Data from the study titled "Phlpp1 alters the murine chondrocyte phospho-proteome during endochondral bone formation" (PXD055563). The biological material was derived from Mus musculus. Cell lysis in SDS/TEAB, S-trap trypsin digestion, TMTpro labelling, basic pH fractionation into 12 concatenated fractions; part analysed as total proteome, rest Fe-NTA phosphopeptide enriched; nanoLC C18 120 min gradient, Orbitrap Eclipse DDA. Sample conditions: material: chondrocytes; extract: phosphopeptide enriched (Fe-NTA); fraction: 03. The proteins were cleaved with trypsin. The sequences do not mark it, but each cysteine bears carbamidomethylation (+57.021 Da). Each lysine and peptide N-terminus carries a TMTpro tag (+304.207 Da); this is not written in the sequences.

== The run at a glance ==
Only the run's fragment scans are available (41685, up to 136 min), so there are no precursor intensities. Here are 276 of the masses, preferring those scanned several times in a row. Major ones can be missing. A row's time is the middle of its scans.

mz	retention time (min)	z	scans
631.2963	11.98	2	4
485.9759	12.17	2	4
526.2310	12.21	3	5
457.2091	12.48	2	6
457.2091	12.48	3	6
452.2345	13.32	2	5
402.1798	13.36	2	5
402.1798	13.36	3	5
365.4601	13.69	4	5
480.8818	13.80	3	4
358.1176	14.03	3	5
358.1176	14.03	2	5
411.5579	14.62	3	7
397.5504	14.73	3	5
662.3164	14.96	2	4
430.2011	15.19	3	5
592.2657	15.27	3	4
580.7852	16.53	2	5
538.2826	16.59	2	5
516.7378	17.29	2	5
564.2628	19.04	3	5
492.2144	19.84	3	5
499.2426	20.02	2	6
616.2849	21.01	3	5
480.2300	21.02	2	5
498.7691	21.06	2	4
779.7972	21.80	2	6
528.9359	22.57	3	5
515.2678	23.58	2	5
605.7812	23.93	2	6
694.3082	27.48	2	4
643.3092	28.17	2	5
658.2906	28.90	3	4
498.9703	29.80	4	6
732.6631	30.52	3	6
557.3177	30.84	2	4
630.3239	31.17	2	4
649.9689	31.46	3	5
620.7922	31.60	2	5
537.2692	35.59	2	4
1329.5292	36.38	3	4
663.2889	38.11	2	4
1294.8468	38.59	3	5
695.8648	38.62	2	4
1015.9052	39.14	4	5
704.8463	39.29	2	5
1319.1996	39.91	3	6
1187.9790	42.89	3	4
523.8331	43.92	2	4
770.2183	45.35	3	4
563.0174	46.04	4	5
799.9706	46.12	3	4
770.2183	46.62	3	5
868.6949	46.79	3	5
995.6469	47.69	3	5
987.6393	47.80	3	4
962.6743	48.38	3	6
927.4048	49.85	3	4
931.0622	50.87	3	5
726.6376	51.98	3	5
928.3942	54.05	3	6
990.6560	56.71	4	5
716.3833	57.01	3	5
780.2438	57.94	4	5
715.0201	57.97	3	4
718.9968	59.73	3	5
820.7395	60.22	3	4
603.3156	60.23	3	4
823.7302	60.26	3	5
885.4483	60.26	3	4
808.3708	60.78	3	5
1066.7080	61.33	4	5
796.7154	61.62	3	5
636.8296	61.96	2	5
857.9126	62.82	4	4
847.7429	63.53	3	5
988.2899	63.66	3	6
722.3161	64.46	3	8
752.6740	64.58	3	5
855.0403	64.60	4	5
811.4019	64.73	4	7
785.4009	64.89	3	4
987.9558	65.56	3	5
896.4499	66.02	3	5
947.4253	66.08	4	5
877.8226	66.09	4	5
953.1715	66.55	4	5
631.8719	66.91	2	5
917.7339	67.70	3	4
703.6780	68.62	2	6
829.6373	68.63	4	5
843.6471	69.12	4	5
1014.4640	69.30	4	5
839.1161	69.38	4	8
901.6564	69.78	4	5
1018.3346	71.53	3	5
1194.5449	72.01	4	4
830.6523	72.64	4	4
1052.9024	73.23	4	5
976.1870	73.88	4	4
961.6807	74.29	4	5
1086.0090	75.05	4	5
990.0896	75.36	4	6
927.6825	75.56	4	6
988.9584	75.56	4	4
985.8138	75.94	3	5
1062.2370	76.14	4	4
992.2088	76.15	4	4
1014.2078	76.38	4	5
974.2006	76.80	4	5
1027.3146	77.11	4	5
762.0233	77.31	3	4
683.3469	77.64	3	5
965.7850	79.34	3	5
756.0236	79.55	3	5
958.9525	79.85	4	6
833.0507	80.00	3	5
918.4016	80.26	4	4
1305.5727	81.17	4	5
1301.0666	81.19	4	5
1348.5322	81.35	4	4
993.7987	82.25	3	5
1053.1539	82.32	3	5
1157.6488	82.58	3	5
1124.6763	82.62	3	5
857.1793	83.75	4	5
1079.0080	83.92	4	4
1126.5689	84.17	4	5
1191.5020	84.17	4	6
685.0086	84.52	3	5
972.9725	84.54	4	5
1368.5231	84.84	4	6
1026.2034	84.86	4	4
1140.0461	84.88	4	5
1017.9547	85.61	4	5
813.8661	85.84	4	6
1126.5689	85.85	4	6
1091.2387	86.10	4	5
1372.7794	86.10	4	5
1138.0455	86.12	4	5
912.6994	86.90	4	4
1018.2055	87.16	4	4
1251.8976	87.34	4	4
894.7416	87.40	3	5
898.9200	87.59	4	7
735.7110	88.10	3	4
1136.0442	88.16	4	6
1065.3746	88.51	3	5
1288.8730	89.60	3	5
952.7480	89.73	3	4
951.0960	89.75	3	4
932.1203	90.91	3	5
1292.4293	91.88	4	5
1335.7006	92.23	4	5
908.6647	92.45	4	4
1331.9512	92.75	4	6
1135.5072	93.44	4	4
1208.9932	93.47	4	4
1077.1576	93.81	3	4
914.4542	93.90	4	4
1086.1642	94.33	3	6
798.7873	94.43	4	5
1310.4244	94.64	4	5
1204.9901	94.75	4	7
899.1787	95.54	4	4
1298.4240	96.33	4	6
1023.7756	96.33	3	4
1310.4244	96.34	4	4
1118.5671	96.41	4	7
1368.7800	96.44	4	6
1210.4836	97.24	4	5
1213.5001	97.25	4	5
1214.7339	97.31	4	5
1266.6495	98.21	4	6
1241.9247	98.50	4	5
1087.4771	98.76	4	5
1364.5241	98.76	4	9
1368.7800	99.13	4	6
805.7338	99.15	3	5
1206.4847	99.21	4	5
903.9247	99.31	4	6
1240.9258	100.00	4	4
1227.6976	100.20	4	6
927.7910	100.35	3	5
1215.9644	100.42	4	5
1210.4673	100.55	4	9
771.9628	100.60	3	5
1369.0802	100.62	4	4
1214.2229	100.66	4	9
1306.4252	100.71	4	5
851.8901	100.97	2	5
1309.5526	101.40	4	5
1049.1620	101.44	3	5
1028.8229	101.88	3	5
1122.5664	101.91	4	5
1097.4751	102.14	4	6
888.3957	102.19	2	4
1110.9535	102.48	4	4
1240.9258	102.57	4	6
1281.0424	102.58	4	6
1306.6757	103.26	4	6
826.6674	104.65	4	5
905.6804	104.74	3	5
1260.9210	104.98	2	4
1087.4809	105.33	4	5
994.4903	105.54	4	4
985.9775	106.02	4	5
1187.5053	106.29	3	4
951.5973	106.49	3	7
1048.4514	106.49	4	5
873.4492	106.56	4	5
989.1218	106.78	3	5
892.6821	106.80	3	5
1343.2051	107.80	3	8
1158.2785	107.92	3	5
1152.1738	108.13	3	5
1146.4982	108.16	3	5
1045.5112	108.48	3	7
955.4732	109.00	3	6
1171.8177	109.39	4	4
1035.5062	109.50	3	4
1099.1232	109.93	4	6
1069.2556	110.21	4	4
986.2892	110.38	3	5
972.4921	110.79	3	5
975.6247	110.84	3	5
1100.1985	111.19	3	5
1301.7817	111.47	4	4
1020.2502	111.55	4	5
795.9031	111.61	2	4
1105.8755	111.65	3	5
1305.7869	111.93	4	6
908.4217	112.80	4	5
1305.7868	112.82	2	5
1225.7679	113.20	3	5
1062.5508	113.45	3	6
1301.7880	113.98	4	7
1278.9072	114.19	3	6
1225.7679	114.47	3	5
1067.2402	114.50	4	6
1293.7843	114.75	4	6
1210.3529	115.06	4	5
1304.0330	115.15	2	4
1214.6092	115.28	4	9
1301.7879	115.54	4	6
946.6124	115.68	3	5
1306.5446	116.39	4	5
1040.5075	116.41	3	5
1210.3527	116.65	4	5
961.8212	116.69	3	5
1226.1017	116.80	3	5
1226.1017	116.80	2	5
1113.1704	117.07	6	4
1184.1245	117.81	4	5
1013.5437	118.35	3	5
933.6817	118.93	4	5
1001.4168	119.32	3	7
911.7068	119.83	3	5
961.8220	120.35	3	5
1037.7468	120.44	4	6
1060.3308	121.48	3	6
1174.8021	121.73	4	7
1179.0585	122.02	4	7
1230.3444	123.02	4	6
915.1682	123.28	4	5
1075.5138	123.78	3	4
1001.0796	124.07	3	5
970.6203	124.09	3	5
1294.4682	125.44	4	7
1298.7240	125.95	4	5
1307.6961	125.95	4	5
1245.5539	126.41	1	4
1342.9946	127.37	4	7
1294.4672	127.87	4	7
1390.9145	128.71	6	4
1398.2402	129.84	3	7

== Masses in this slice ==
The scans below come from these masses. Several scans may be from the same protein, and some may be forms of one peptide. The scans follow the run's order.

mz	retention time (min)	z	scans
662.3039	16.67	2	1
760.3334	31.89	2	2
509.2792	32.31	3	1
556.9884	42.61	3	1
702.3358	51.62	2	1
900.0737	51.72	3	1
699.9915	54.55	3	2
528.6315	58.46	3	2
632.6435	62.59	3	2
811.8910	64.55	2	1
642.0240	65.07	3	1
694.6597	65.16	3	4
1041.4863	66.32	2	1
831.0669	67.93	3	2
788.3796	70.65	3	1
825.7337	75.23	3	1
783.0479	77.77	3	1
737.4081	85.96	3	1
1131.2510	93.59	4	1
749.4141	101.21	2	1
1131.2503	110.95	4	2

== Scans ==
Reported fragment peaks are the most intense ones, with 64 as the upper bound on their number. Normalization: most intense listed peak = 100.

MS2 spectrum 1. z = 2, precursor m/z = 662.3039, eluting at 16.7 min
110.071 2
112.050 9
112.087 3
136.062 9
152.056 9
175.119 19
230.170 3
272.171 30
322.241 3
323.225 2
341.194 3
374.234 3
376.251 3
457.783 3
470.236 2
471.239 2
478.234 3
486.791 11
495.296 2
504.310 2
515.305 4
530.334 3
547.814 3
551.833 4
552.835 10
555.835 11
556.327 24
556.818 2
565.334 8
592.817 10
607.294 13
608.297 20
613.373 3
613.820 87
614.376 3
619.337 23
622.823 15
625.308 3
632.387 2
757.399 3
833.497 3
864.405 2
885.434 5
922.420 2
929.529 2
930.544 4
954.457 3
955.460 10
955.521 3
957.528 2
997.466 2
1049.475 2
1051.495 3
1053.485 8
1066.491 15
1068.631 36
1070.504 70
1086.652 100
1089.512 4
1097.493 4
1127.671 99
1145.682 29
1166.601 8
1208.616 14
Proposed peptide: AQDHES(ph)PR [fairly high, 90%]
From: Isoform 5 of Sorbin and SH3 domain-containing protein 2 (Sorbs2, Q3UTJ2-5) (or a close relative)
Annotated peaks: y2 = 272.171 | b3 = 619.337 | y1 = 175.119 | y5-H3PO4 = 607.294 | b5 = 885.434 | b6-H3PO4 = 954.457 | b1 = 376.251 | Imm-R-NH3 = 112.087 | y3-H3PO4 = 341.194 | b2 = 504.310 | Imm-H = 110.071 | y4-H3PO4 = 470.236

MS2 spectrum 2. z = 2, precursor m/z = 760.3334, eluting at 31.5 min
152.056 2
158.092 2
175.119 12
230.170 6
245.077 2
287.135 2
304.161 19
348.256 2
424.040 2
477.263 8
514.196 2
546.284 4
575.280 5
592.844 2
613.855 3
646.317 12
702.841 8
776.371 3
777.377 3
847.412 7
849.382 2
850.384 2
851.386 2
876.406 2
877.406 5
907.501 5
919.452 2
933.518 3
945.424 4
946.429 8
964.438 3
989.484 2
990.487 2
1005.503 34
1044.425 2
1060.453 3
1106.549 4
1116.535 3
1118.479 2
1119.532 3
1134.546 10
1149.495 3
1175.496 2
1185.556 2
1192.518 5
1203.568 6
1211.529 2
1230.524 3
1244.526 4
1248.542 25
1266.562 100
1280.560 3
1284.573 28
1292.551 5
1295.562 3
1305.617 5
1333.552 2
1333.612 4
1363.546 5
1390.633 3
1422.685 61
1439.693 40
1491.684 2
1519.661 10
Proposed peptide: GDS(ph)TEAAAEER [high, 99%]
From: Protein FAM83H (Fam83h, Q148V8)
Annotated peaks: y2 = 304.161 | y1 = 175.119 | y6 = 646.317 | parent = 1519.661 | b2 = 477.263 | b6-H3PO4 = 847.412 | y5 = 575.280 | b3-H3PO4 = 546.284 | y9-H3PO4 = 945.424 | y10-H3PO4 = 1060.453 | b5-H3PO4 = 776.371 | y8 = 876.406 | b8-H3PO4 M+1 = 990.487 | b8-H3PO4 = 989.484 | y1-NH3 = 158.092 | y2-NH3 = 287.135

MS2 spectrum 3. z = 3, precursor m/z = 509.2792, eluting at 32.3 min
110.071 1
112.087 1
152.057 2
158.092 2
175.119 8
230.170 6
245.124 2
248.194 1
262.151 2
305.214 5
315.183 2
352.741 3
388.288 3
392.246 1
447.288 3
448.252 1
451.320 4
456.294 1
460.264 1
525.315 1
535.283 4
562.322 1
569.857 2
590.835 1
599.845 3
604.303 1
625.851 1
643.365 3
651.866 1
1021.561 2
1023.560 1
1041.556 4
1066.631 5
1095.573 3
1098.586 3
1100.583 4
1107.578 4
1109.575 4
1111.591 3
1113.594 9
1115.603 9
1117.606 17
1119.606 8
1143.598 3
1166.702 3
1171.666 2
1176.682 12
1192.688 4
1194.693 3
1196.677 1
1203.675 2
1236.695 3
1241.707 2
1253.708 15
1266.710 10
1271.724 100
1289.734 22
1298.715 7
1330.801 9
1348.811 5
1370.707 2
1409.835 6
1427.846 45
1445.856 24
Proposed peptide: SKS(ph)SSVSR [fairly high, 85%]; another sequence or form [very low, 15%]
From: Serine/arginine-rich splicing factor 2 (Srsf2, Q62093)
Annotated peaks: y1 = 175.119 | whole tag = 305.214 | y5 = 535.283 | b6-H3PO4 = 1166.702 | b3-H3PO4^2 = 447.288 | y1-NH3 = 158.092 | y2 = 262.151 | y2-NH3 = 245.124 | Imm-R-NH3 = 112.087 | b1 = 392.246 | y6-H3PO4 = 604.303 | y4 = 448.252

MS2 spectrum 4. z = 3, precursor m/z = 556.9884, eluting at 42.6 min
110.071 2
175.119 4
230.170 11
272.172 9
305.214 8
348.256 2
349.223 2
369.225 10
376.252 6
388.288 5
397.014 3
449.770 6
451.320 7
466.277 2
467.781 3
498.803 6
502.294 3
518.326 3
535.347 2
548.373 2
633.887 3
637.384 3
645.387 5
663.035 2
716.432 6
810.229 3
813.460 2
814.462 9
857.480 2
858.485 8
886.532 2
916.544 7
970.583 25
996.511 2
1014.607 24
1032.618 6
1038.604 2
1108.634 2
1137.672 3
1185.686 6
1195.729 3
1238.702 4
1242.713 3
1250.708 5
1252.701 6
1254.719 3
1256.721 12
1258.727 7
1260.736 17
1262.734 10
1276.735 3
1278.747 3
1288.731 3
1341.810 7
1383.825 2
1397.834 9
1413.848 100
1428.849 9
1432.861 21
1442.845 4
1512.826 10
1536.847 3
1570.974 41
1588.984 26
Proposed peptide: AGS(ph)KGEK [fairly high, 90%]
From: Collagen, type IX, alpha 3 (Col9a3, A2ACT7)
Annotated peaks: whole tag = 305.214 | y1 = 451.320 | b1 = 376.252 | b3-H3PO4 = 502.294 | y6-H3PO4 = 1195.729 | y3 = 637.384 | y4^2 = 535.347 | a1 = 348.256

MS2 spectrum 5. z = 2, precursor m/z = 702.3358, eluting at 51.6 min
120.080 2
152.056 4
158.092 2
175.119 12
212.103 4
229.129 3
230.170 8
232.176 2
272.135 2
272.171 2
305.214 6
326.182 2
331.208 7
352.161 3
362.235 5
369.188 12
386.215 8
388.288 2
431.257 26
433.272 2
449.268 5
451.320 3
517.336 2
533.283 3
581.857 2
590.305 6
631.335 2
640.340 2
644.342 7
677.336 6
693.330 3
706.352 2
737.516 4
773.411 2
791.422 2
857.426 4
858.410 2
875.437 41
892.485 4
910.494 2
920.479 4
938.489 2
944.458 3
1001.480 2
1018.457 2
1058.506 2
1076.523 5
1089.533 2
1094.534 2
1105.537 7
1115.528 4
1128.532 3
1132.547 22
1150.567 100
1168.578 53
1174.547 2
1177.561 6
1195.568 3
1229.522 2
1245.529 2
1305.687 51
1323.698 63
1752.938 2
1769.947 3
Proposed peptide: GS(ph)PTSGFPNR [high, 99%]
From: Protein FAM83H (Fam83h, Q148V8)
Annotated peaks: y8 = 875.437 | b2-H3PO4 = 431.257 | y3-NH3 = 369.188 | y1 = 175.119 | y3 = 386.215 | whole tag = 305.214 | y6 = 677.336 | y5 = 590.305 | b1 = 362.235 | y8-H2O = 857.426 | b7-H3PO4 = 920.479 | y9-H3PO4 = 944.458 | parent-H2O^2 = 693.330 | y4 = 533.283 | y8-NH3 = 858.410 | Imm-F = 120.080 | y2-NH3 = 272.135 | b6-H3PO4 = 773.411 | b7 = 1018.457 | y1-NH3 = 158.092

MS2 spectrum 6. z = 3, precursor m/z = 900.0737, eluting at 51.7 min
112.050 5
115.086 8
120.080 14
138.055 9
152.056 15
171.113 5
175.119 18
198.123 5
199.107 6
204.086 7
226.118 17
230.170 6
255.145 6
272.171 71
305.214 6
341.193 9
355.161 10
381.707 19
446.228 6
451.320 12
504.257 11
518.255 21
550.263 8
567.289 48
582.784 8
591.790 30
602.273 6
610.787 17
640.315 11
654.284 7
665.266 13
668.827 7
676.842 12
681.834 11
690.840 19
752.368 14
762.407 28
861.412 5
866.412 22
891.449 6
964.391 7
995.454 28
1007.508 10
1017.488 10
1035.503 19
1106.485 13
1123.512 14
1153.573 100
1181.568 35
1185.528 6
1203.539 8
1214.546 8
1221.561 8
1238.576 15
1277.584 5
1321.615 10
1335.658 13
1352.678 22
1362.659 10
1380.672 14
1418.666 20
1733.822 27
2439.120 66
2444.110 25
Proposed peptide: RGEDEGSFPTPQENGQPES(ph)PR [high, 99%]
From: Protein FAM83H (Fam83h, Q148V8)
Annotated peaks: y2 = 272.171 | y5-H3PO4 = 567.289 | b8^2 = 591.790 | b4 = 762.407 | y9-H3PO4 = 995.454 | a10 = 1352.678 | y8-H3PO4 = 866.412 | b7^2 = 518.255 | y13-H3PO4 = 1418.666 | b7 = 1035.503 | b4^2 = 381.707 | b10^2 = 690.840 | y1 = 175.119 | internal-PQ = 226.118 | y11-H3PO4^2 = 610.787 | Imm-F = 120.080 | y7-H3PO4 = 752.368 | b10 = 1380.672 | y10-H3PO4 = 1123.512 | y5 = 665.266 | b9^2 = 640.315 | b10-H2O^2 = 681.834 | internal-PQE = 355.161 | a7 = 1007.508 | b10-H2O = 1362.659 | y12-H3PO4 = 1321.615 | y3-H3PO4 = 341.193 | b8-H2O^2 = 582.784 | internal-PQENGQ = 654.284 | y8 = 964.391 | b5^2 = 446.228 | b5 = 891.449 | y2-NH3 = 255.145 | whole tag = 305.214 | internal-PT = 199.107 | internal-PQ-CO = 198.123 | internal-PT-CO = 171.113

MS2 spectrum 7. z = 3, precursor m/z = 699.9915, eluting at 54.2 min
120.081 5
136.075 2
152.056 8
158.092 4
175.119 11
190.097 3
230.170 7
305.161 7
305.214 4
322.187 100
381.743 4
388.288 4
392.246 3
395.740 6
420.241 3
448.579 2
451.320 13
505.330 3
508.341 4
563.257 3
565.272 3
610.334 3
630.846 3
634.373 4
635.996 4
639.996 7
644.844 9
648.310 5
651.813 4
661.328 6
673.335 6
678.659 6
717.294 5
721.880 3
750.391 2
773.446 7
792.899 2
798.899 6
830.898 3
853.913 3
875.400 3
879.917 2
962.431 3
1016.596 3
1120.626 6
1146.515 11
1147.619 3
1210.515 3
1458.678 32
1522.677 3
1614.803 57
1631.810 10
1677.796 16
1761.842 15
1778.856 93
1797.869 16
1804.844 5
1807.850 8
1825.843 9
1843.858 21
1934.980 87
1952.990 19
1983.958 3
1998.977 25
Proposed peptide: SLERPSSSAS(ph)M(ox)AGDFR [fairly high, 85%]; SLERPSSS(ph)ASM(ox)AGDFR [very low, 5%]; SLERPSS(ph)SASM(ox)AGDFR [very low, 5%]
The fragments leave the site open.
From: Isoform 5 of Sorbin and SH3 domain-containing protein 2 (Sorbs2, Q3UTJ2-5) (or a close relative)
Annotated peaks (top candidate): y2 = 322.187 | y1 = 175.119 | b10-H3PO4^2 = 644.844 | y2-NH3 = 305.161 | b4-NH3 = 773.446 | parent-CH4SO^3 = 678.659 | b4^2 = 395.740 | Imm-F = 120.081 | y6-CH4SO = 648.310 | whole tag = 305.214 | b3 = 634.373 | y1-NH3 = 158.092 | b2 = 505.330 | y5 = 565.272 | b1 = 392.246 | b9^2 = 610.334 | y12-H3PO4 = 1210.515 | b15^2 = 962.431

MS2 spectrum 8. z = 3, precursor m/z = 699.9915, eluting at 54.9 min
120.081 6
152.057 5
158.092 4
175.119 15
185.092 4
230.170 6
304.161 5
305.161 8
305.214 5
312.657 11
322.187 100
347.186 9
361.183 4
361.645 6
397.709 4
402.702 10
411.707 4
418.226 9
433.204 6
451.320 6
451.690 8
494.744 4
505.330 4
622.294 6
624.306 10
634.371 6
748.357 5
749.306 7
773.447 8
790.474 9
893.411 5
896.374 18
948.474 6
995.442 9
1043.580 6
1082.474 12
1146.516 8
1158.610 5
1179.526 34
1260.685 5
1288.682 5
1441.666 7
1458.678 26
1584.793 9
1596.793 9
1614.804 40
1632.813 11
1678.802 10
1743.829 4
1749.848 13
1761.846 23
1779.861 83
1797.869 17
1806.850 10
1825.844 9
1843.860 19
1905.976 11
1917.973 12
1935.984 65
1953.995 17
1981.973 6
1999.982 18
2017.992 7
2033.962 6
Proposed peptide: SLERPSS(ph)SASM(ox)AGDFR [very low, 30%]; SLERPSSSAS(ph)M(ox)AGDFR [very low, 25%]; SLERPSSS(ph)ASM(ox)AGDFR [very low, 20%]; SLERPS(ph)SSASM(ox)AGDFR [very low, 15%]
The fragments leave the site open.
From: Isoform 5 of Sorbin and SH3 domain-containing protein 2 (Sorbs2, Q3UTJ2-5) (or a close relative)
Annotated peaks (top candidate): y2 = 322.187 | y1 = 175.119 | b14-H3PO4 = 1678.802 | b4 = 790.474 | y2-NH3 = 305.161 | b4-NH3 = 773.447 | b7-H3PO4 = 1043.580 | b3 = 634.371 | Imm-F = 120.081 | whole tag = 305.214 | y9-CH4SO = 893.411 | b10-H3PO4 = 1288.682 | b2 = 505.330 | y1-NH3 = 158.092

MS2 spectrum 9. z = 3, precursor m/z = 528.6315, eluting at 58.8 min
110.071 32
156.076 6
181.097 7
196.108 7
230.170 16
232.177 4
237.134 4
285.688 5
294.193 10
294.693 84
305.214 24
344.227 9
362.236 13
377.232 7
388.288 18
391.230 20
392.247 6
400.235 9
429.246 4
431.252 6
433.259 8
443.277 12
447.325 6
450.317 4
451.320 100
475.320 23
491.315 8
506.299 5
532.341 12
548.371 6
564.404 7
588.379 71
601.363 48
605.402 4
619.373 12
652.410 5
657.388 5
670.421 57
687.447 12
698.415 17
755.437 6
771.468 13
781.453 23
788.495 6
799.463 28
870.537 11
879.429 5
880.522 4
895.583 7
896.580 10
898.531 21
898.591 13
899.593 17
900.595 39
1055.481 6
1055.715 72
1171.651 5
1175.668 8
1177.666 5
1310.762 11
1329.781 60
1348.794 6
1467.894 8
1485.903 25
Proposed peptide: GLGS(ph)PTVHK [high, 99%]
From: Fibroblast growth factor receptor (Fgfr3, Q3UPE1)
Annotated peaks: y1 = 451.320 | y2^2 = 294.693 | y2 = 588.379 | y3-NH3 = 670.421 | b4-H3PO4 = 601.363 | Imm-H = 110.071 | b6-H3PO4 = 799.463 | whole tag = 305.214 | b2 = 475.320 | b7-H3PO4 = 898.531 | b5-H3PO4 = 698.415 | b1 = 362.236 | y4-NH3 = 771.468 | y5^2 = 443.277 | b3 = 532.341 | y3 = 687.447 | y3^2 = 344.227 | y4 = 788.495 | a2 = 447.325 | y7-H3PO4^2 = 506.299 | b6-H2O = 879.429 | internal-VH = 237.134

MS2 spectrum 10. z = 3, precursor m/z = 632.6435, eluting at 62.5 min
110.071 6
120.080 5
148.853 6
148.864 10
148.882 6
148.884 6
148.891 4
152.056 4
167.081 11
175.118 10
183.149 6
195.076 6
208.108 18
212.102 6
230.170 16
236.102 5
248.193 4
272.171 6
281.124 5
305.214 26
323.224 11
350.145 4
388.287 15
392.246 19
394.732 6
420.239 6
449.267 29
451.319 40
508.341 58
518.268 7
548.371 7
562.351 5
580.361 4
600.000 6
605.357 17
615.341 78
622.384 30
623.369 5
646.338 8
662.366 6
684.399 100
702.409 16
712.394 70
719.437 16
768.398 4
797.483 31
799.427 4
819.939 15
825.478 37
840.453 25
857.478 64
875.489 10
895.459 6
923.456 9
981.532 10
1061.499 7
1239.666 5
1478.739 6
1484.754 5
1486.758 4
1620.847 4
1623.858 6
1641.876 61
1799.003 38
Proposed peptide: SGPS(ph)PLSS(ph)PNGK [fairly high, 95%]
From: Ankyrin repeat domain-containing protein 17 (Ankrd17, Q99NH0)
Annotated peaks: b4-H3PO4 = 615.341 | b5-H3PO4 = 712.394 | y2 = 508.341 | y1 = 451.319 | b6-H3PO4 = 825.478 | y3 = 622.384 | b2 = 449.267 | whole tag = 305.214 | b1 = 392.246 | y3-NH3 = 605.357 | y4-NH3 = 702.409 | y4 = 719.437 | y6-H3PO4 = 875.489 | b6 = 923.456 | y5-H3PO4^2 = 394.732 | a6 = 895.459 | internal-PN = 212.102

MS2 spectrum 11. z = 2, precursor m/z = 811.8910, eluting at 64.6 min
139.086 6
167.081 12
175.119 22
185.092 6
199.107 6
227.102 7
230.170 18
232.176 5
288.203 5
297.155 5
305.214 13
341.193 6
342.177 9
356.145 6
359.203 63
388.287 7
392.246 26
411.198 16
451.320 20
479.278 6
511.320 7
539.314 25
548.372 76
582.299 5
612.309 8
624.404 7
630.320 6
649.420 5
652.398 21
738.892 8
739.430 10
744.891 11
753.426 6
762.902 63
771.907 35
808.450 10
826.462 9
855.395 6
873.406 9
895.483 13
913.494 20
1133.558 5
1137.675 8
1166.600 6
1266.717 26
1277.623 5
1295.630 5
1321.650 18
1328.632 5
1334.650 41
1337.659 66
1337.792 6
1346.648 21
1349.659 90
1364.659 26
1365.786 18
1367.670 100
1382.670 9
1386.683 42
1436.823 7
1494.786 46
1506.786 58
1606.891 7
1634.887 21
Proposed peptide: SFISSSPSS(ph)PSR [medium, 80%]; SFISSS(ph)PSSPSR [very low, 10%]; SFISSSPS(ph)SPSR [very low, 10%]
The fragments leave the site open.
From: Isoform 5 of Sorbin and SH3 domain-containing protein 2 (Sorbs2, Q3UTJ2-5) (or a close relative)
Annotated peaks (top candidate): y3 = 359.203 | parent-H3PO4^2 = 762.902 | b1 = 392.246 | b2 = 539.314 | y1 = 175.119 | b3 = 652.398 | b6 = 913.494 | whole tag = 305.214 | b6-H2O = 895.483 | b4 = 739.430 | b5-H2O = 808.450 | y3-NH3 = 342.177 | b5 = 826.462 | y9-H3PO4 = 873.406 | y6-H3PO4 = 612.309 | a2 = 511.320 | a3 = 624.404 | y3-H2O = 341.193 | b9-H3PO4 = 1166.600 | y11-H3PO4 = 1133.558

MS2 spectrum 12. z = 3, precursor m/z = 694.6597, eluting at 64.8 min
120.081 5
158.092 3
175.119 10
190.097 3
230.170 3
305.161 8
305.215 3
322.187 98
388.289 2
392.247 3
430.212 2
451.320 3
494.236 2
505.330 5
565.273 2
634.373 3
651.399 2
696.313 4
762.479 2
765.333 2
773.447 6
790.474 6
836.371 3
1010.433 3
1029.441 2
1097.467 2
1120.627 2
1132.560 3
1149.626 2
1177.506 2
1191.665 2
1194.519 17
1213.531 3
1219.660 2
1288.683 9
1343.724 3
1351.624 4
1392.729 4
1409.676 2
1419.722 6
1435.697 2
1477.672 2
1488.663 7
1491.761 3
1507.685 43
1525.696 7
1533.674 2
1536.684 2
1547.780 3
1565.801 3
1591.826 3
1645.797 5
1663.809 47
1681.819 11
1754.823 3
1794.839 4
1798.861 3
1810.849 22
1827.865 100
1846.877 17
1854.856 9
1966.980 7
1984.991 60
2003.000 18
Relative to scan 7, this peptide measures about 16.00 Da lighter. Shared peaks include scan 7's b1, b2, b3, y1, y2 and y5.
Proposed peptide: SLERPSSSAS(ph)MAGDFR [fairly high, 95%]
From: Isoform 5 of Sorbin and SH3 domain-containing protein 2 (Sorbs2, Q3UTJ2-5) (or a close relative)
Annotated peaks: y2 = 322.187 | y12-H3PO4 = 1194.519 | y1 = 175.119 | b10-H3PO4 = 1288.683 | y2-NH3 = 305.161 | b11-H3PO4 = 1419.722 | b4 = 790.474 | b4-NH3 = 773.447 | Imm-F = 120.081 | b2 = 505.330 | y6 = 696.313 | y8-H3PO4 = 836.371 | y1-NH3 = 158.092 | y10-H3PO4 = 1010.433 | b3 = 634.373 | b1 = 392.247 | b13-H3PO4 = 1547.780 | whole tag = 305.215 | y11-H3PO4 = 1097.467 | y5 = 565.273 | a4 = 762.479 | b9 = 1219.660 | a9 = 1191.665 | y7-H3PO4 = 765.333 | y4 = 494.236

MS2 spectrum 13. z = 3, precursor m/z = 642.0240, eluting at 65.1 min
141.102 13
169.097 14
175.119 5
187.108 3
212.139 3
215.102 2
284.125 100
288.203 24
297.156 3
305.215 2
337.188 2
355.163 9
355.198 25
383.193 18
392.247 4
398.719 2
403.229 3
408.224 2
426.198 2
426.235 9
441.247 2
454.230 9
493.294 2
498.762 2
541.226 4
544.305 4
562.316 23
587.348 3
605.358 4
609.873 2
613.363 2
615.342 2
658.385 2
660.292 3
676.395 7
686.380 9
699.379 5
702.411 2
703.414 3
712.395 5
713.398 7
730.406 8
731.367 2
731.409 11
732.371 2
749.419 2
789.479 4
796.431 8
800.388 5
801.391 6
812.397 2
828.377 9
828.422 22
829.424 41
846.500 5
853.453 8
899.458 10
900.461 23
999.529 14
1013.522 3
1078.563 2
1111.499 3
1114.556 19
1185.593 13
Proposed peptide: GSVGALGPQGPP(ox)GAP(ox)GIR [low, 40%]; another sequence or form [low, 60%]
From: Collagen, type IX, alpha 3 (Col9a3, A2ACT7), if the peptide is right
Annotated peaks: y2 = 288.203 | y9 = 853.453 | y8 = 796.431 | b5 = 676.395 | y1 = 175.119 | y7 = 699.379 | b7 = 846.500 | b6 = 789.479 | b4 = 605.358 | b4-H2O = 587.348 | whole tag = 305.215 | b5-H2O = 658.385 | y8^2 = 398.719 | y11 = 1078.563 | y4-NH3 = 441.247

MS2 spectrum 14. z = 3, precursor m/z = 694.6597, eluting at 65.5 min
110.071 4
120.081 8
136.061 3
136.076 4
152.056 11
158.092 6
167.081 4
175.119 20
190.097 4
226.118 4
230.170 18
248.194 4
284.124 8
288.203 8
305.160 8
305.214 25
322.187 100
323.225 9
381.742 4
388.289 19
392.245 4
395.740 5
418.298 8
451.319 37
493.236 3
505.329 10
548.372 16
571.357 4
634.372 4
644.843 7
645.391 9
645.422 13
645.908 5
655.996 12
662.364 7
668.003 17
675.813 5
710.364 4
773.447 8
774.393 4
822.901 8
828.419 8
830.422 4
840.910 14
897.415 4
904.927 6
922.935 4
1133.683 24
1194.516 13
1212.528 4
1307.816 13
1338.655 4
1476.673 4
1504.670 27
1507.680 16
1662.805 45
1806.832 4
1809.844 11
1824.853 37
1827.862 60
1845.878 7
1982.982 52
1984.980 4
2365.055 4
The same precursor as scan 12. Shared peaks include scan 12's b1, b2, b3, y1 and y2.
Proposed peptide: SLERPSSSAS(ph)MAGDFR [low, 55%]; SLERPSSS(ph)ASMAGDFR [very low, 20%]; SLERPSS(ph)SASMAGDFR [very low, 15%]; SLERPS(ph)SSASMAGDFR [very low, 10%]
The fragments leave the site open.
From: Isoform 5 of Sorbin and SH3 domain-containing protein 2 (Sorbs2, Q3UTJ2-5) (or a close relative)
Annotated peaks (top candidate): y2 = 322.187 | b14-H3PO4 = 1662.805 | whole tag = 305.214 | y1 = 175.119 | y12-H3PO4 = 1194.516 | b2 = 505.329 | Imm-F = 120.081 | y2-NH3 = 305.160 | b4-NH3 = 773.447 | b10-H3PO4^2 = 644.843 | y1-NH3 = 158.092 | b4^2 = 395.740 | y13-H3PO4^2 = 675.813 | b1 = 392.245 | b13-H3PO4^2 = 774.393 | b11-H3PO4^2 = 710.364 | b3 = 634.372

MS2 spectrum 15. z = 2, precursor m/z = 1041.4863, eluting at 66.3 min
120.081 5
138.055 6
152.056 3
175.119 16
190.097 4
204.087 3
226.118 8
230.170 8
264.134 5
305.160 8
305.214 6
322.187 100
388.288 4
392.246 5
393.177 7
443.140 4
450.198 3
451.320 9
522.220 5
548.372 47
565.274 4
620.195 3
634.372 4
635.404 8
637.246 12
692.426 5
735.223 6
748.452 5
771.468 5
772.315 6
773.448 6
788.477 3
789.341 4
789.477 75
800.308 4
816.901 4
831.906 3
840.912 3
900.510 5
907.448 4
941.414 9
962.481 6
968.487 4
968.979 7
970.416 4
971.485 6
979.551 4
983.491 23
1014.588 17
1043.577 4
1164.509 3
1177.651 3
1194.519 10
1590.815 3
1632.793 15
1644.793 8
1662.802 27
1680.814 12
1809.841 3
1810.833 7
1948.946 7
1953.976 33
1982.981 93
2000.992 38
Same neutral mass as scan 12, at another charge, but 2 min later. A modification may sit on another residue here, which would move the fragments between the two sites. Recurring here: that scan's b1, b3, y1, y2 and y5.
Proposed peptide: SLERPSS(ph)SASMAGDFR [low, 55%]; SLERPS(ph)SSASMAGDFR [very low, 30%]; another sequence or form [very low, 15%]
The fragments leave the site open.
From: Isoform 5 of Sorbin and SH3 domain-containing protein 2 (Sorbs2, Q3UTJ2-5) (or a close relative)
Annotated peaks (top candidate): y2 = 322.187 | b14-H3PO4 = 1662.802 | y1 = 175.119 | y12-H3PO4 = 1194.519 | y9 = 941.414 | y2-NH3 = 305.160 | whole tag = 305.214 | b4-NH3 = 773.448 | Imm-F = 120.081 | b1 = 392.246 | y5 = 565.274 | b7-H3PO4 = 1043.577 | b3 = 634.372 | b14-H3PO4^2 = 831.906

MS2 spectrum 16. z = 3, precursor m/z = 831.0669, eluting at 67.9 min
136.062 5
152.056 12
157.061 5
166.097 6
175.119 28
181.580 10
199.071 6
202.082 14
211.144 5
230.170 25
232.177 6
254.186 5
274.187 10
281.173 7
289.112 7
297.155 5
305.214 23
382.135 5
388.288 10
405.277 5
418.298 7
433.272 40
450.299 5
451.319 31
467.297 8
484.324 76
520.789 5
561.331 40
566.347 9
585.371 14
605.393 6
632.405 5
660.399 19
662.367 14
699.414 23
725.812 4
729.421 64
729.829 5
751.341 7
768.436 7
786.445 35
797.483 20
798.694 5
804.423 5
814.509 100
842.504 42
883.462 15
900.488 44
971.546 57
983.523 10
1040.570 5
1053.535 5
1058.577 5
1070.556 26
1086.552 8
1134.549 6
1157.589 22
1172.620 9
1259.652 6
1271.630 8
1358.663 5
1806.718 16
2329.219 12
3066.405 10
Proposed peptide: QQVS(ph)LESNSSM(ox)NSNTPLVR [high, 99%]
From: Fibroblast growth factor receptor (Fgfr3, Q3UPE1)
Annotated peaks: y4 = 484.324 | b4-H3PO4 = 729.421 | b6-H3PO4 = 971.546 | y8 = 900.488 | b5-H3PO4 = 842.504 | b1 = 433.272 | b2 = 561.331 | y7 = 786.445 | y1 = 175.119 | y10-CH4SO = 1070.556 | whole tag = 305.214 | y6 = 699.414 | y11-CH4SO = 1157.589 | b3 = 660.399 | y8-NH3 = 883.462 | y5 = 585.371 | internal-SN = 202.082 | y2 = 274.187 | y9-CH4SO = 983.523 | b8-H3PO4 = 1172.620 | y12-CH4SO = 1271.630 | y4-NH3 = 467.297 | y7-H2O = 768.436 | internal-SNS = 289.112 | y10 = 1134.549 | b9-H3PO4 = 1259.652 | b7-H3PO4 = 1058.577 | a1 = 405.277 | internal-PL = 211.144 | a3 = 632.405 | y13-CH4SO = 1358.663

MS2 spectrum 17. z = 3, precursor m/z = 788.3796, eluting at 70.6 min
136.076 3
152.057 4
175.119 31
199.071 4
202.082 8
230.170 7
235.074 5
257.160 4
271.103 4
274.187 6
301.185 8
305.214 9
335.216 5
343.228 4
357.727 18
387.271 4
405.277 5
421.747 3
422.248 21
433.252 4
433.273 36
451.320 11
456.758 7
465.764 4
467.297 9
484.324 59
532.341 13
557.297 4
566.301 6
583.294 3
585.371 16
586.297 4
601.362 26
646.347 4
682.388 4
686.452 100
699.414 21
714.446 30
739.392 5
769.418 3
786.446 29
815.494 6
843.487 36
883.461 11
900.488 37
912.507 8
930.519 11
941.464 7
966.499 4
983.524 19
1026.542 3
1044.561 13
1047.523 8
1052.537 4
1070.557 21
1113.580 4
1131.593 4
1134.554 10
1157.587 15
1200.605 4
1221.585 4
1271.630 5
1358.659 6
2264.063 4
Compared with scan 16, this peptide measures about 128.06 Da lighter. The peaks in common include that scan's y1, y2, y4, y5, y6, y7, y8 and y10. Shifted by that mass: that scan's b3 to 532.341 (b2 here).
Proposed peptide: QVS(ph)LESNSSM(ox)NSNTPLVR [high, 99%]
From: Fibroblast growth factor receptor (Fgfr3, Q3UPE1)
Annotated peaks: y4 = 484.324 | y8 = 900.488 | b1 = 433.273 | b5-H3PO4 = 843.487 | y1 = 175.119 | b4-H3PO4 = 714.446 | y7 = 786.446 | b3-H3PO4 = 601.362 | y6 = 699.414 | y10-CH4SO = 1070.557 | y9-CH4SO = 983.524 | y5 = 585.371 | y11-CH4SO = 1157.587 | b7-H3PO4 = 1044.561 | b2 = 532.341 | b6-H3PO4 = 930.519 | y8-NH3 = 883.461 | y10 = 1134.554 | y4-NH3 = 467.297 | whole tag = 305.214 | y9 = 1047.523 | internal-SN = 202.082 | b5 = 941.464 | y2 = 274.187 | y13-CH4SO = 1358.659 | y12-CH4SO = 1271.630 | a1 = 405.277 | internal-SM(ox) = 235.074 | b8-H3PO4 = 1131.593 | y3 = 387.271 | y6-NH3 = 682.388 | y11 = 1221.585 | y2-NH3 = 257.160 | y7-NH3 = 769.418

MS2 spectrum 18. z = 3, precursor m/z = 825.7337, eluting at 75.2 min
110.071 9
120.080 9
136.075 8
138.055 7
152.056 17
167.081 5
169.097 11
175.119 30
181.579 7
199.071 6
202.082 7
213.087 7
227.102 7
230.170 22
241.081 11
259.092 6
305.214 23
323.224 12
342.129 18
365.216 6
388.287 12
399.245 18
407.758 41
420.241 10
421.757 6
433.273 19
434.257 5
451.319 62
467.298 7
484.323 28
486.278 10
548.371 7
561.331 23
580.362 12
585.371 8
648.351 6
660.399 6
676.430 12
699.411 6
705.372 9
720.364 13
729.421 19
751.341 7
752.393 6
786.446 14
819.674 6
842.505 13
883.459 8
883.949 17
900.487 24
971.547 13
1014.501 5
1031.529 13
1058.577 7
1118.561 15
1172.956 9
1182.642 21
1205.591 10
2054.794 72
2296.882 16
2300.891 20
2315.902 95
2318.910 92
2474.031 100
Compared with scan 16, the neutral mass is about 16.00 Da lighter. Recurring here: scan 16's b2, b3, y1, y4, y5, y6, y7 and y8. Shifted by that mass: scan 16's y10 to 1118.561.
Proposed peptide: QQVS(ph)LESNSSMNSNTPLVR [high, 99%]
From: Fibroblast growth factor receptor (Fgfr3, Q3UPE1)
Annotated peaks: y1 = 175.119 | y4 = 484.323 | y8 = 900.487 | whole tag = 305.214 | b2 = 561.331 | b4-H3PO4 = 729.421 | b1 = 433.273 | y10 = 1118.561 | y7 = 786.446 | y9 = 1031.529 | b5-H3PO4 = 842.505 | b6-H3PO4 = 971.547 | y11 = 1205.591 | y5 = 585.371 | y8-NH3 = 883.459 | y4-NH3 = 467.298 | b7-H3PO4 = 1058.577 | y6 = 699.411 | b3 = 660.399 | y9-NH3 = 1014.501

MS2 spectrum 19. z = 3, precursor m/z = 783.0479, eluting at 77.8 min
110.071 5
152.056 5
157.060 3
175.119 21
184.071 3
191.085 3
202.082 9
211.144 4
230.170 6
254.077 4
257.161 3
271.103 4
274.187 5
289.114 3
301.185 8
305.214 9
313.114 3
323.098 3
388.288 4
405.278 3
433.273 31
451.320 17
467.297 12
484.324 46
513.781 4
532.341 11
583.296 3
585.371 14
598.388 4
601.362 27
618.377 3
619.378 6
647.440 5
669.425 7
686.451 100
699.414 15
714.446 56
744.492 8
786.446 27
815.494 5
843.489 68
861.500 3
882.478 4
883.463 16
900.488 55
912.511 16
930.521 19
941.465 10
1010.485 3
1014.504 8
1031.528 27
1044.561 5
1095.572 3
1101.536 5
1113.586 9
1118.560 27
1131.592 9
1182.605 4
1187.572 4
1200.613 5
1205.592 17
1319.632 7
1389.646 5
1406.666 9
Against scan 17, this peptide measures about 16.00 Da lighter. Recurring here: scan 17's b5, y1, y2, y4, y5, y6, y7 and y8. Shifted by that mass: that scan's y9 to 1031.528, y10 to 1118.560, y11 to 1205.592.
Proposed peptide: QVS(ph)LESNSSMNSNTPLVR [high, 99%]
From: Fibroblast growth factor receptor (Fgfr3, Q3UPE1)
Annotated peaks: b5-H3PO4 = 843.489 | b4-H3PO4 = 714.446 | y8 = 900.488 | y4 = 484.324 | b1 = 433.273 | y9 = 1031.528 | y7 = 786.446 | y10 = 1118.560 | b3-H3PO4 = 601.362 | y1 = 175.119 | b6-H3PO4 = 930.521 | y11 = 1205.592 | y8-NH3 = 883.463 | y6 = 699.414 | y5 = 585.371 | y4-NH3 = 467.297 | b2 = 532.341 | b5 = 941.465 | whole tag = 305.214 | b8-H3PO4 = 1131.592 | internal-SN = 202.082 | y13 = 1406.666 | y9-NH3 = 1014.504 | y12 = 1319.632 | y10-NH3 = 1101.536 | b7-H3PO4 = 1044.561 | y13-NH3 = 1389.646 | y2 = 274.187 | internal-PL = 211.144 | y11-H2O = 1187.572 | y8-H2O = 882.478 | internal-SNS-H2O = 271.103 | a1 = 405.278 | y2-NH3 = 257.161 | internal-SN-H2O = 184.071 | internal-SNS = 289.114 | b6-H2O = 1010.485

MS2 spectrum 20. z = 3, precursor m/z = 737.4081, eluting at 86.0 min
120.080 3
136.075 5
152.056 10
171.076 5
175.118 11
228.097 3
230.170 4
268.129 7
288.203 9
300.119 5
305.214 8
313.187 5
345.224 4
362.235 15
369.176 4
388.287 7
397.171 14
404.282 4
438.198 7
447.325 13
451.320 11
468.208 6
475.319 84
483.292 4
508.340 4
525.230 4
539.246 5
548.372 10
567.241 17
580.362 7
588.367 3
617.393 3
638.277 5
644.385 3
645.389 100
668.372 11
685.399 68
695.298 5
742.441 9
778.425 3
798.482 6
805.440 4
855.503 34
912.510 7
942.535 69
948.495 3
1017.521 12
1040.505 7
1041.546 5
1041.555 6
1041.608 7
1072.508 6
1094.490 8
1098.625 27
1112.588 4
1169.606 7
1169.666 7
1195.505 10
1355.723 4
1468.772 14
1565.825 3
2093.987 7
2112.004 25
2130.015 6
Proposed peptide: GLP(ox)GPP(ox)GEAGVSGLP(ox)GGIGLR [medium, 75%]; another sequence or form [very low, 25%]
From: Collagen, type IX, alpha 3 (Col9a3, A2ACT7), if the peptide is right
Annotated peaks: b4 = 645.389 | b2 = 475.319 | y10 = 942.535 | y7 = 685.399 | y12 = 1098.625 | internal-P(ox)GPP(ox)GE = 567.241 | b1 = 362.235 | y16 = 1468.772 | internal-PP(ox)GE = 397.171 | a2 = 447.325 | y1 = 175.118 | y7-NH3 = 668.372 | y2 = 288.203 | b5 = 742.441 | whole tag = 305.214 | internal-P(ox)GP = 268.129 | y13 = 1169.666 | b7 = 912.510 | internal-P(ox)GPP(ox)G = 438.198 | y11 = 1041.608 | b10 = 1169.606 | y8 = 798.482 | b8 = 1041.555 | internal-PP(ox)GEA = 468.208 | internal-P(ox)G = 171.076 | internal-P(ox)GE = 300.119 | b9 = 1112.588 | internal-PP(ox)GEAG = 525.230 | b12 = 1355.723 | y3 = 345.224 | y17 = 1565.825 | internal-P(ox)GG = 228.097 | b3 = 588.367 | a4 = 617.393

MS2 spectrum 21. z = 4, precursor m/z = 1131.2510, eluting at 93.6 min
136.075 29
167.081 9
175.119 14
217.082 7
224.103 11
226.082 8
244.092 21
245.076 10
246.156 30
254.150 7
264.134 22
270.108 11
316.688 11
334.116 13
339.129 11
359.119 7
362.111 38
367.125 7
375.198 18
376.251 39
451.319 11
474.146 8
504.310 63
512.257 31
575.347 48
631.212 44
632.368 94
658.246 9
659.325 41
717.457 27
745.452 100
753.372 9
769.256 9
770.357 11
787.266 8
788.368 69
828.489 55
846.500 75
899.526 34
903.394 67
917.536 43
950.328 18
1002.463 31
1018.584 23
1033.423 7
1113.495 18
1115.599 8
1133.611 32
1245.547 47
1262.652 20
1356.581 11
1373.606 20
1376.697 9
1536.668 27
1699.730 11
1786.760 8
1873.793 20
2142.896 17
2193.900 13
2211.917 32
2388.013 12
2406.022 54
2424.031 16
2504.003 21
Proposed peptide: AQAGLTATDENEDDLGLPPS(ph)PGDSSYYQDQVDEFHEAR [high, 99%]
From: Something about silencing protein 10 (Utp3, Q9JI13)
Annotated peaks: b5 = 745.452 | b4 = 632.368 | b6 = 846.500 | y6 = 788.368 | y7 = 903.394 | b2 = 504.310 | b6-H2O = 828.489 | y21-H3PO4 = 2406.022 | b3 = 575.347 | y10 = 1245.547 | internal-PPS(ph)PGD = 631.212 | b7 = 917.536 | y5 = 659.325 | b1 = 376.251 | internal-PPS(ph) = 362.111 | b7-H2O = 899.526 | y19-H3PO4 = 2211.917 | b9 = 1133.611 | y4 = 512.257 | y8 = 1002.463 | y2 = 246.156 | Imm-Y = 136.075 | a5 = 717.457 | y12 = 1536.668 | b8 = 1018.584 | internal-EN = 244.092 | y21 = 2504.003 | y15 = 1873.793 | y11 = 1373.606 | b10 = 1262.652 | y9-NH3 = 1113.495 | y3 = 375.198 | y18 = 2142.896 | y1 = 175.119 | y6-H2O = 770.357 | internal-PGD = 270.108 | y13 = 1699.730 | y11-NH3 = 1356.581 | internal-DE = 245.076 | b11 = 1376.697 | internal-EN-H2O = 226.082 | b9-H2O = 1115.599 | internal-NEDD = 474.146 | y14 = 1786.760 | internal-TD = 217.082 | internal-DEN = 359.119

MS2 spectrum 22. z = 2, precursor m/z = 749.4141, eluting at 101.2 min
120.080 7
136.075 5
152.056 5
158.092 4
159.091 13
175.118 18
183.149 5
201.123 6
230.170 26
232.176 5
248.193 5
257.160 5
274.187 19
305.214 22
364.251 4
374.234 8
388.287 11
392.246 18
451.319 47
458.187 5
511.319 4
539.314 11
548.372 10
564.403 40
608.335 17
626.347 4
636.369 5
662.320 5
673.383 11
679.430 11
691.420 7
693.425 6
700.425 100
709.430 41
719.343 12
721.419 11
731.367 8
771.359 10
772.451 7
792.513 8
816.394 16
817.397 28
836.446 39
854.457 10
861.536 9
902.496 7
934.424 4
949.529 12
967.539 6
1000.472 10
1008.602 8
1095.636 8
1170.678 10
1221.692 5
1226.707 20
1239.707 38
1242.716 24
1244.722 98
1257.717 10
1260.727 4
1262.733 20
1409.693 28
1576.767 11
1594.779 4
Proposed peptide: SFS(ph)LDIK [high, 99%]
From: Dual specificity protein phosphatase 8 (Dusp8, O09112)
Annotated peaks: parent-H3PO4^2 = 700.425 | y1 = 451.319 | y2 = 564.403 | b5-H3PO4 = 836.446 | whole tag = 305.214 | b1 = 392.246 | b3-H3PO4 = 608.335 | b6-H3PO4 = 949.529 | y3 = 679.430 | b4-H3PO4 = 721.419 | b2 = 539.314 | y5-H3PO4 = 861.536 | y4 = 792.513 | y6-H3PO4 = 1008.602 | Imm-F = 120.080 | b5 = 934.424 | a2 = 511.319 | a1 = 364.251

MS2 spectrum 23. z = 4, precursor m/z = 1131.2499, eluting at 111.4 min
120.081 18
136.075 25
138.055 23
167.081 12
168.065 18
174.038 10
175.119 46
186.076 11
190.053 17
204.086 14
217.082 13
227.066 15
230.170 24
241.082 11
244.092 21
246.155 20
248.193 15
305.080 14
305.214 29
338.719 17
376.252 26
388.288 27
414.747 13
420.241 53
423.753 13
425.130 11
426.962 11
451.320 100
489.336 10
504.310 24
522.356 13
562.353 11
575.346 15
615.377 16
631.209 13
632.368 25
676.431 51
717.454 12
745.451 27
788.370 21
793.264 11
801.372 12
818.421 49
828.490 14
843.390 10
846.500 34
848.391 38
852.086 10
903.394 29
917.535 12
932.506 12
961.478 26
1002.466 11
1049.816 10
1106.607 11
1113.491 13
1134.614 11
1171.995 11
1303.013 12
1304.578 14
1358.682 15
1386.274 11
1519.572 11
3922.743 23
Proposed peptide: AQAGLTAT(ph)DENEDDLGLPPSPGDSSYYQDQVDEFHEAR [very low, 30%]; AQAGLTATDENEDDLGLPPS(ph)PGDSSYYQDQVDEFHEAR [very low, 20%]; AQAGLTATDENEDDLGLPPSPGDSSYY(ph)QDQVDEFHEAR [very low, 15%]; AQAGLTATDENEDDLGLPPSPGDSSY(ph)YQDQVDEFHEAR [very low, 10%]; another sequence or form [very low, 25%]
The fragments leave the site open.
From: Something about silencing protein 10 (Utp3, Q9JI13), if the peptide is right
Annotated peaks (top candidate): y1 = 175.119 | b6 = 846.500 | y7 = 903.394 | whole tag = 305.214 | b5 = 745.451 | b1 = 376.252 | b4 = 632.368 | Imm-Y = 136.075 | b2 = 504.310 | y6 = 788.370 | y2 = 246.155 | Imm-F = 120.081 | b3 = 575.346 | b11-H3PO4 = 1358.682 | b6-H2O = 828.490 | y9-NH3 = 1113.491 | a5 = 717.454 | b7 = 917.535 | y8 = 1002.466

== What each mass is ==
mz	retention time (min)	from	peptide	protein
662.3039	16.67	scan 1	AQDHES(ph)PR	Sorbs2 (or a close relative)
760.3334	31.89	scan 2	GDS(ph)TEAAAEER	Fam83h
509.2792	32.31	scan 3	SKS(ph)SSVSR	Srsf2
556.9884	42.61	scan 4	AGS(ph)KGEK	Col9a3
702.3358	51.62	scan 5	GS(ph)PTSGFPNR	Fam83h
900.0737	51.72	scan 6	RGEDEGSFPTPQENGQPES(ph)PR	Fam83h
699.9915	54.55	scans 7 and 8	SLERPSSSAS(ph)M(ox)AGDFR (site uncertain)	Sorbs2 (or a close relative)
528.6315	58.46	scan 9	GLGS(ph)PTVHK	Fgfr3
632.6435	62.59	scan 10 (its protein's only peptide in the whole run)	SGPS(ph)PLSS(ph)PNGK	Ankrd17 (rests on one peptide)
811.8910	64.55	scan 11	SFISSSPSS(ph)PSR (site uncertain)	Sorbs2 (or a close relative)
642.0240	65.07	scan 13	GSVGALGPQGPP(ox)GAP(ox)GIR (only a guess)	Col9a3, if the peptide is right
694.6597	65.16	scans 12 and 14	SLERPSSSAS(ph)MAGDFR	Sorbs2 (or a close relative)
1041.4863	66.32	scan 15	SLERPSS(ph)SASMAGDFR (site uncertain)	Sorbs2 (or a close relative)
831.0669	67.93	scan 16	QQVS(ph)LESNSSM(ox)NSNTPLVR	Fgfr3
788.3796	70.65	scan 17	QVS(ph)LESNSSM(ox)NSNTPLVR	Fgfr3
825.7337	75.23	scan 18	QQVS(ph)LESNSSMNSNTPLVR	Fgfr3
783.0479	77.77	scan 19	QVS(ph)LESNSSMNSNTPLVR	Fgfr3
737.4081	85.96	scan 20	GLP(ox)GPP(ox)GEAGVSGLP(ox)GGIGLR (uncertain)	Col9a3, if the peptide is right
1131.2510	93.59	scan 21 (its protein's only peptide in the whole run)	AQAGLTATDENEDDLGLPPS(ph)PGDSSYYQDQVDEFHEAR	Utp3 (rests on one peptide)
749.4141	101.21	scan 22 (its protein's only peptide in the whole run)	SFS(ph)LDIK	Dusp8 (rests on one peptide)
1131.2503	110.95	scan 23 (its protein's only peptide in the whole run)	AQAGLTAT(ph)DENEDDLGLPPSPGDSSYYQDQVDEFHEAR (only a guess)	Utp3, if the peptide is right (rests on one peptide)

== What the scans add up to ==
- Scans 1, 7, 8, 11, 12, 14 and 15: 3 peptides of Isoform 5 of Sorbin and SH3 domain-containing protein 2 (Sorbs2, Q3UTJ2-5). These scans cover residues 383-398 and 438-457 of its 707 residues. Each could also come from a close relative.
- Scans 2, 5 and 6: 3 peptides of Protein FAM83H (Fam83h, Q148V8). These scans cover residues 914-923, 1012-1032 and 1039-1049 of its 1209 residues.
- Scans 9, 16, 17, 18 and 19: 3 peptides of Fibroblast growth factor receptor (Fgfr3, Q3UPE1). These scans cover residues 399-407 and 416-434 of its 801 residues.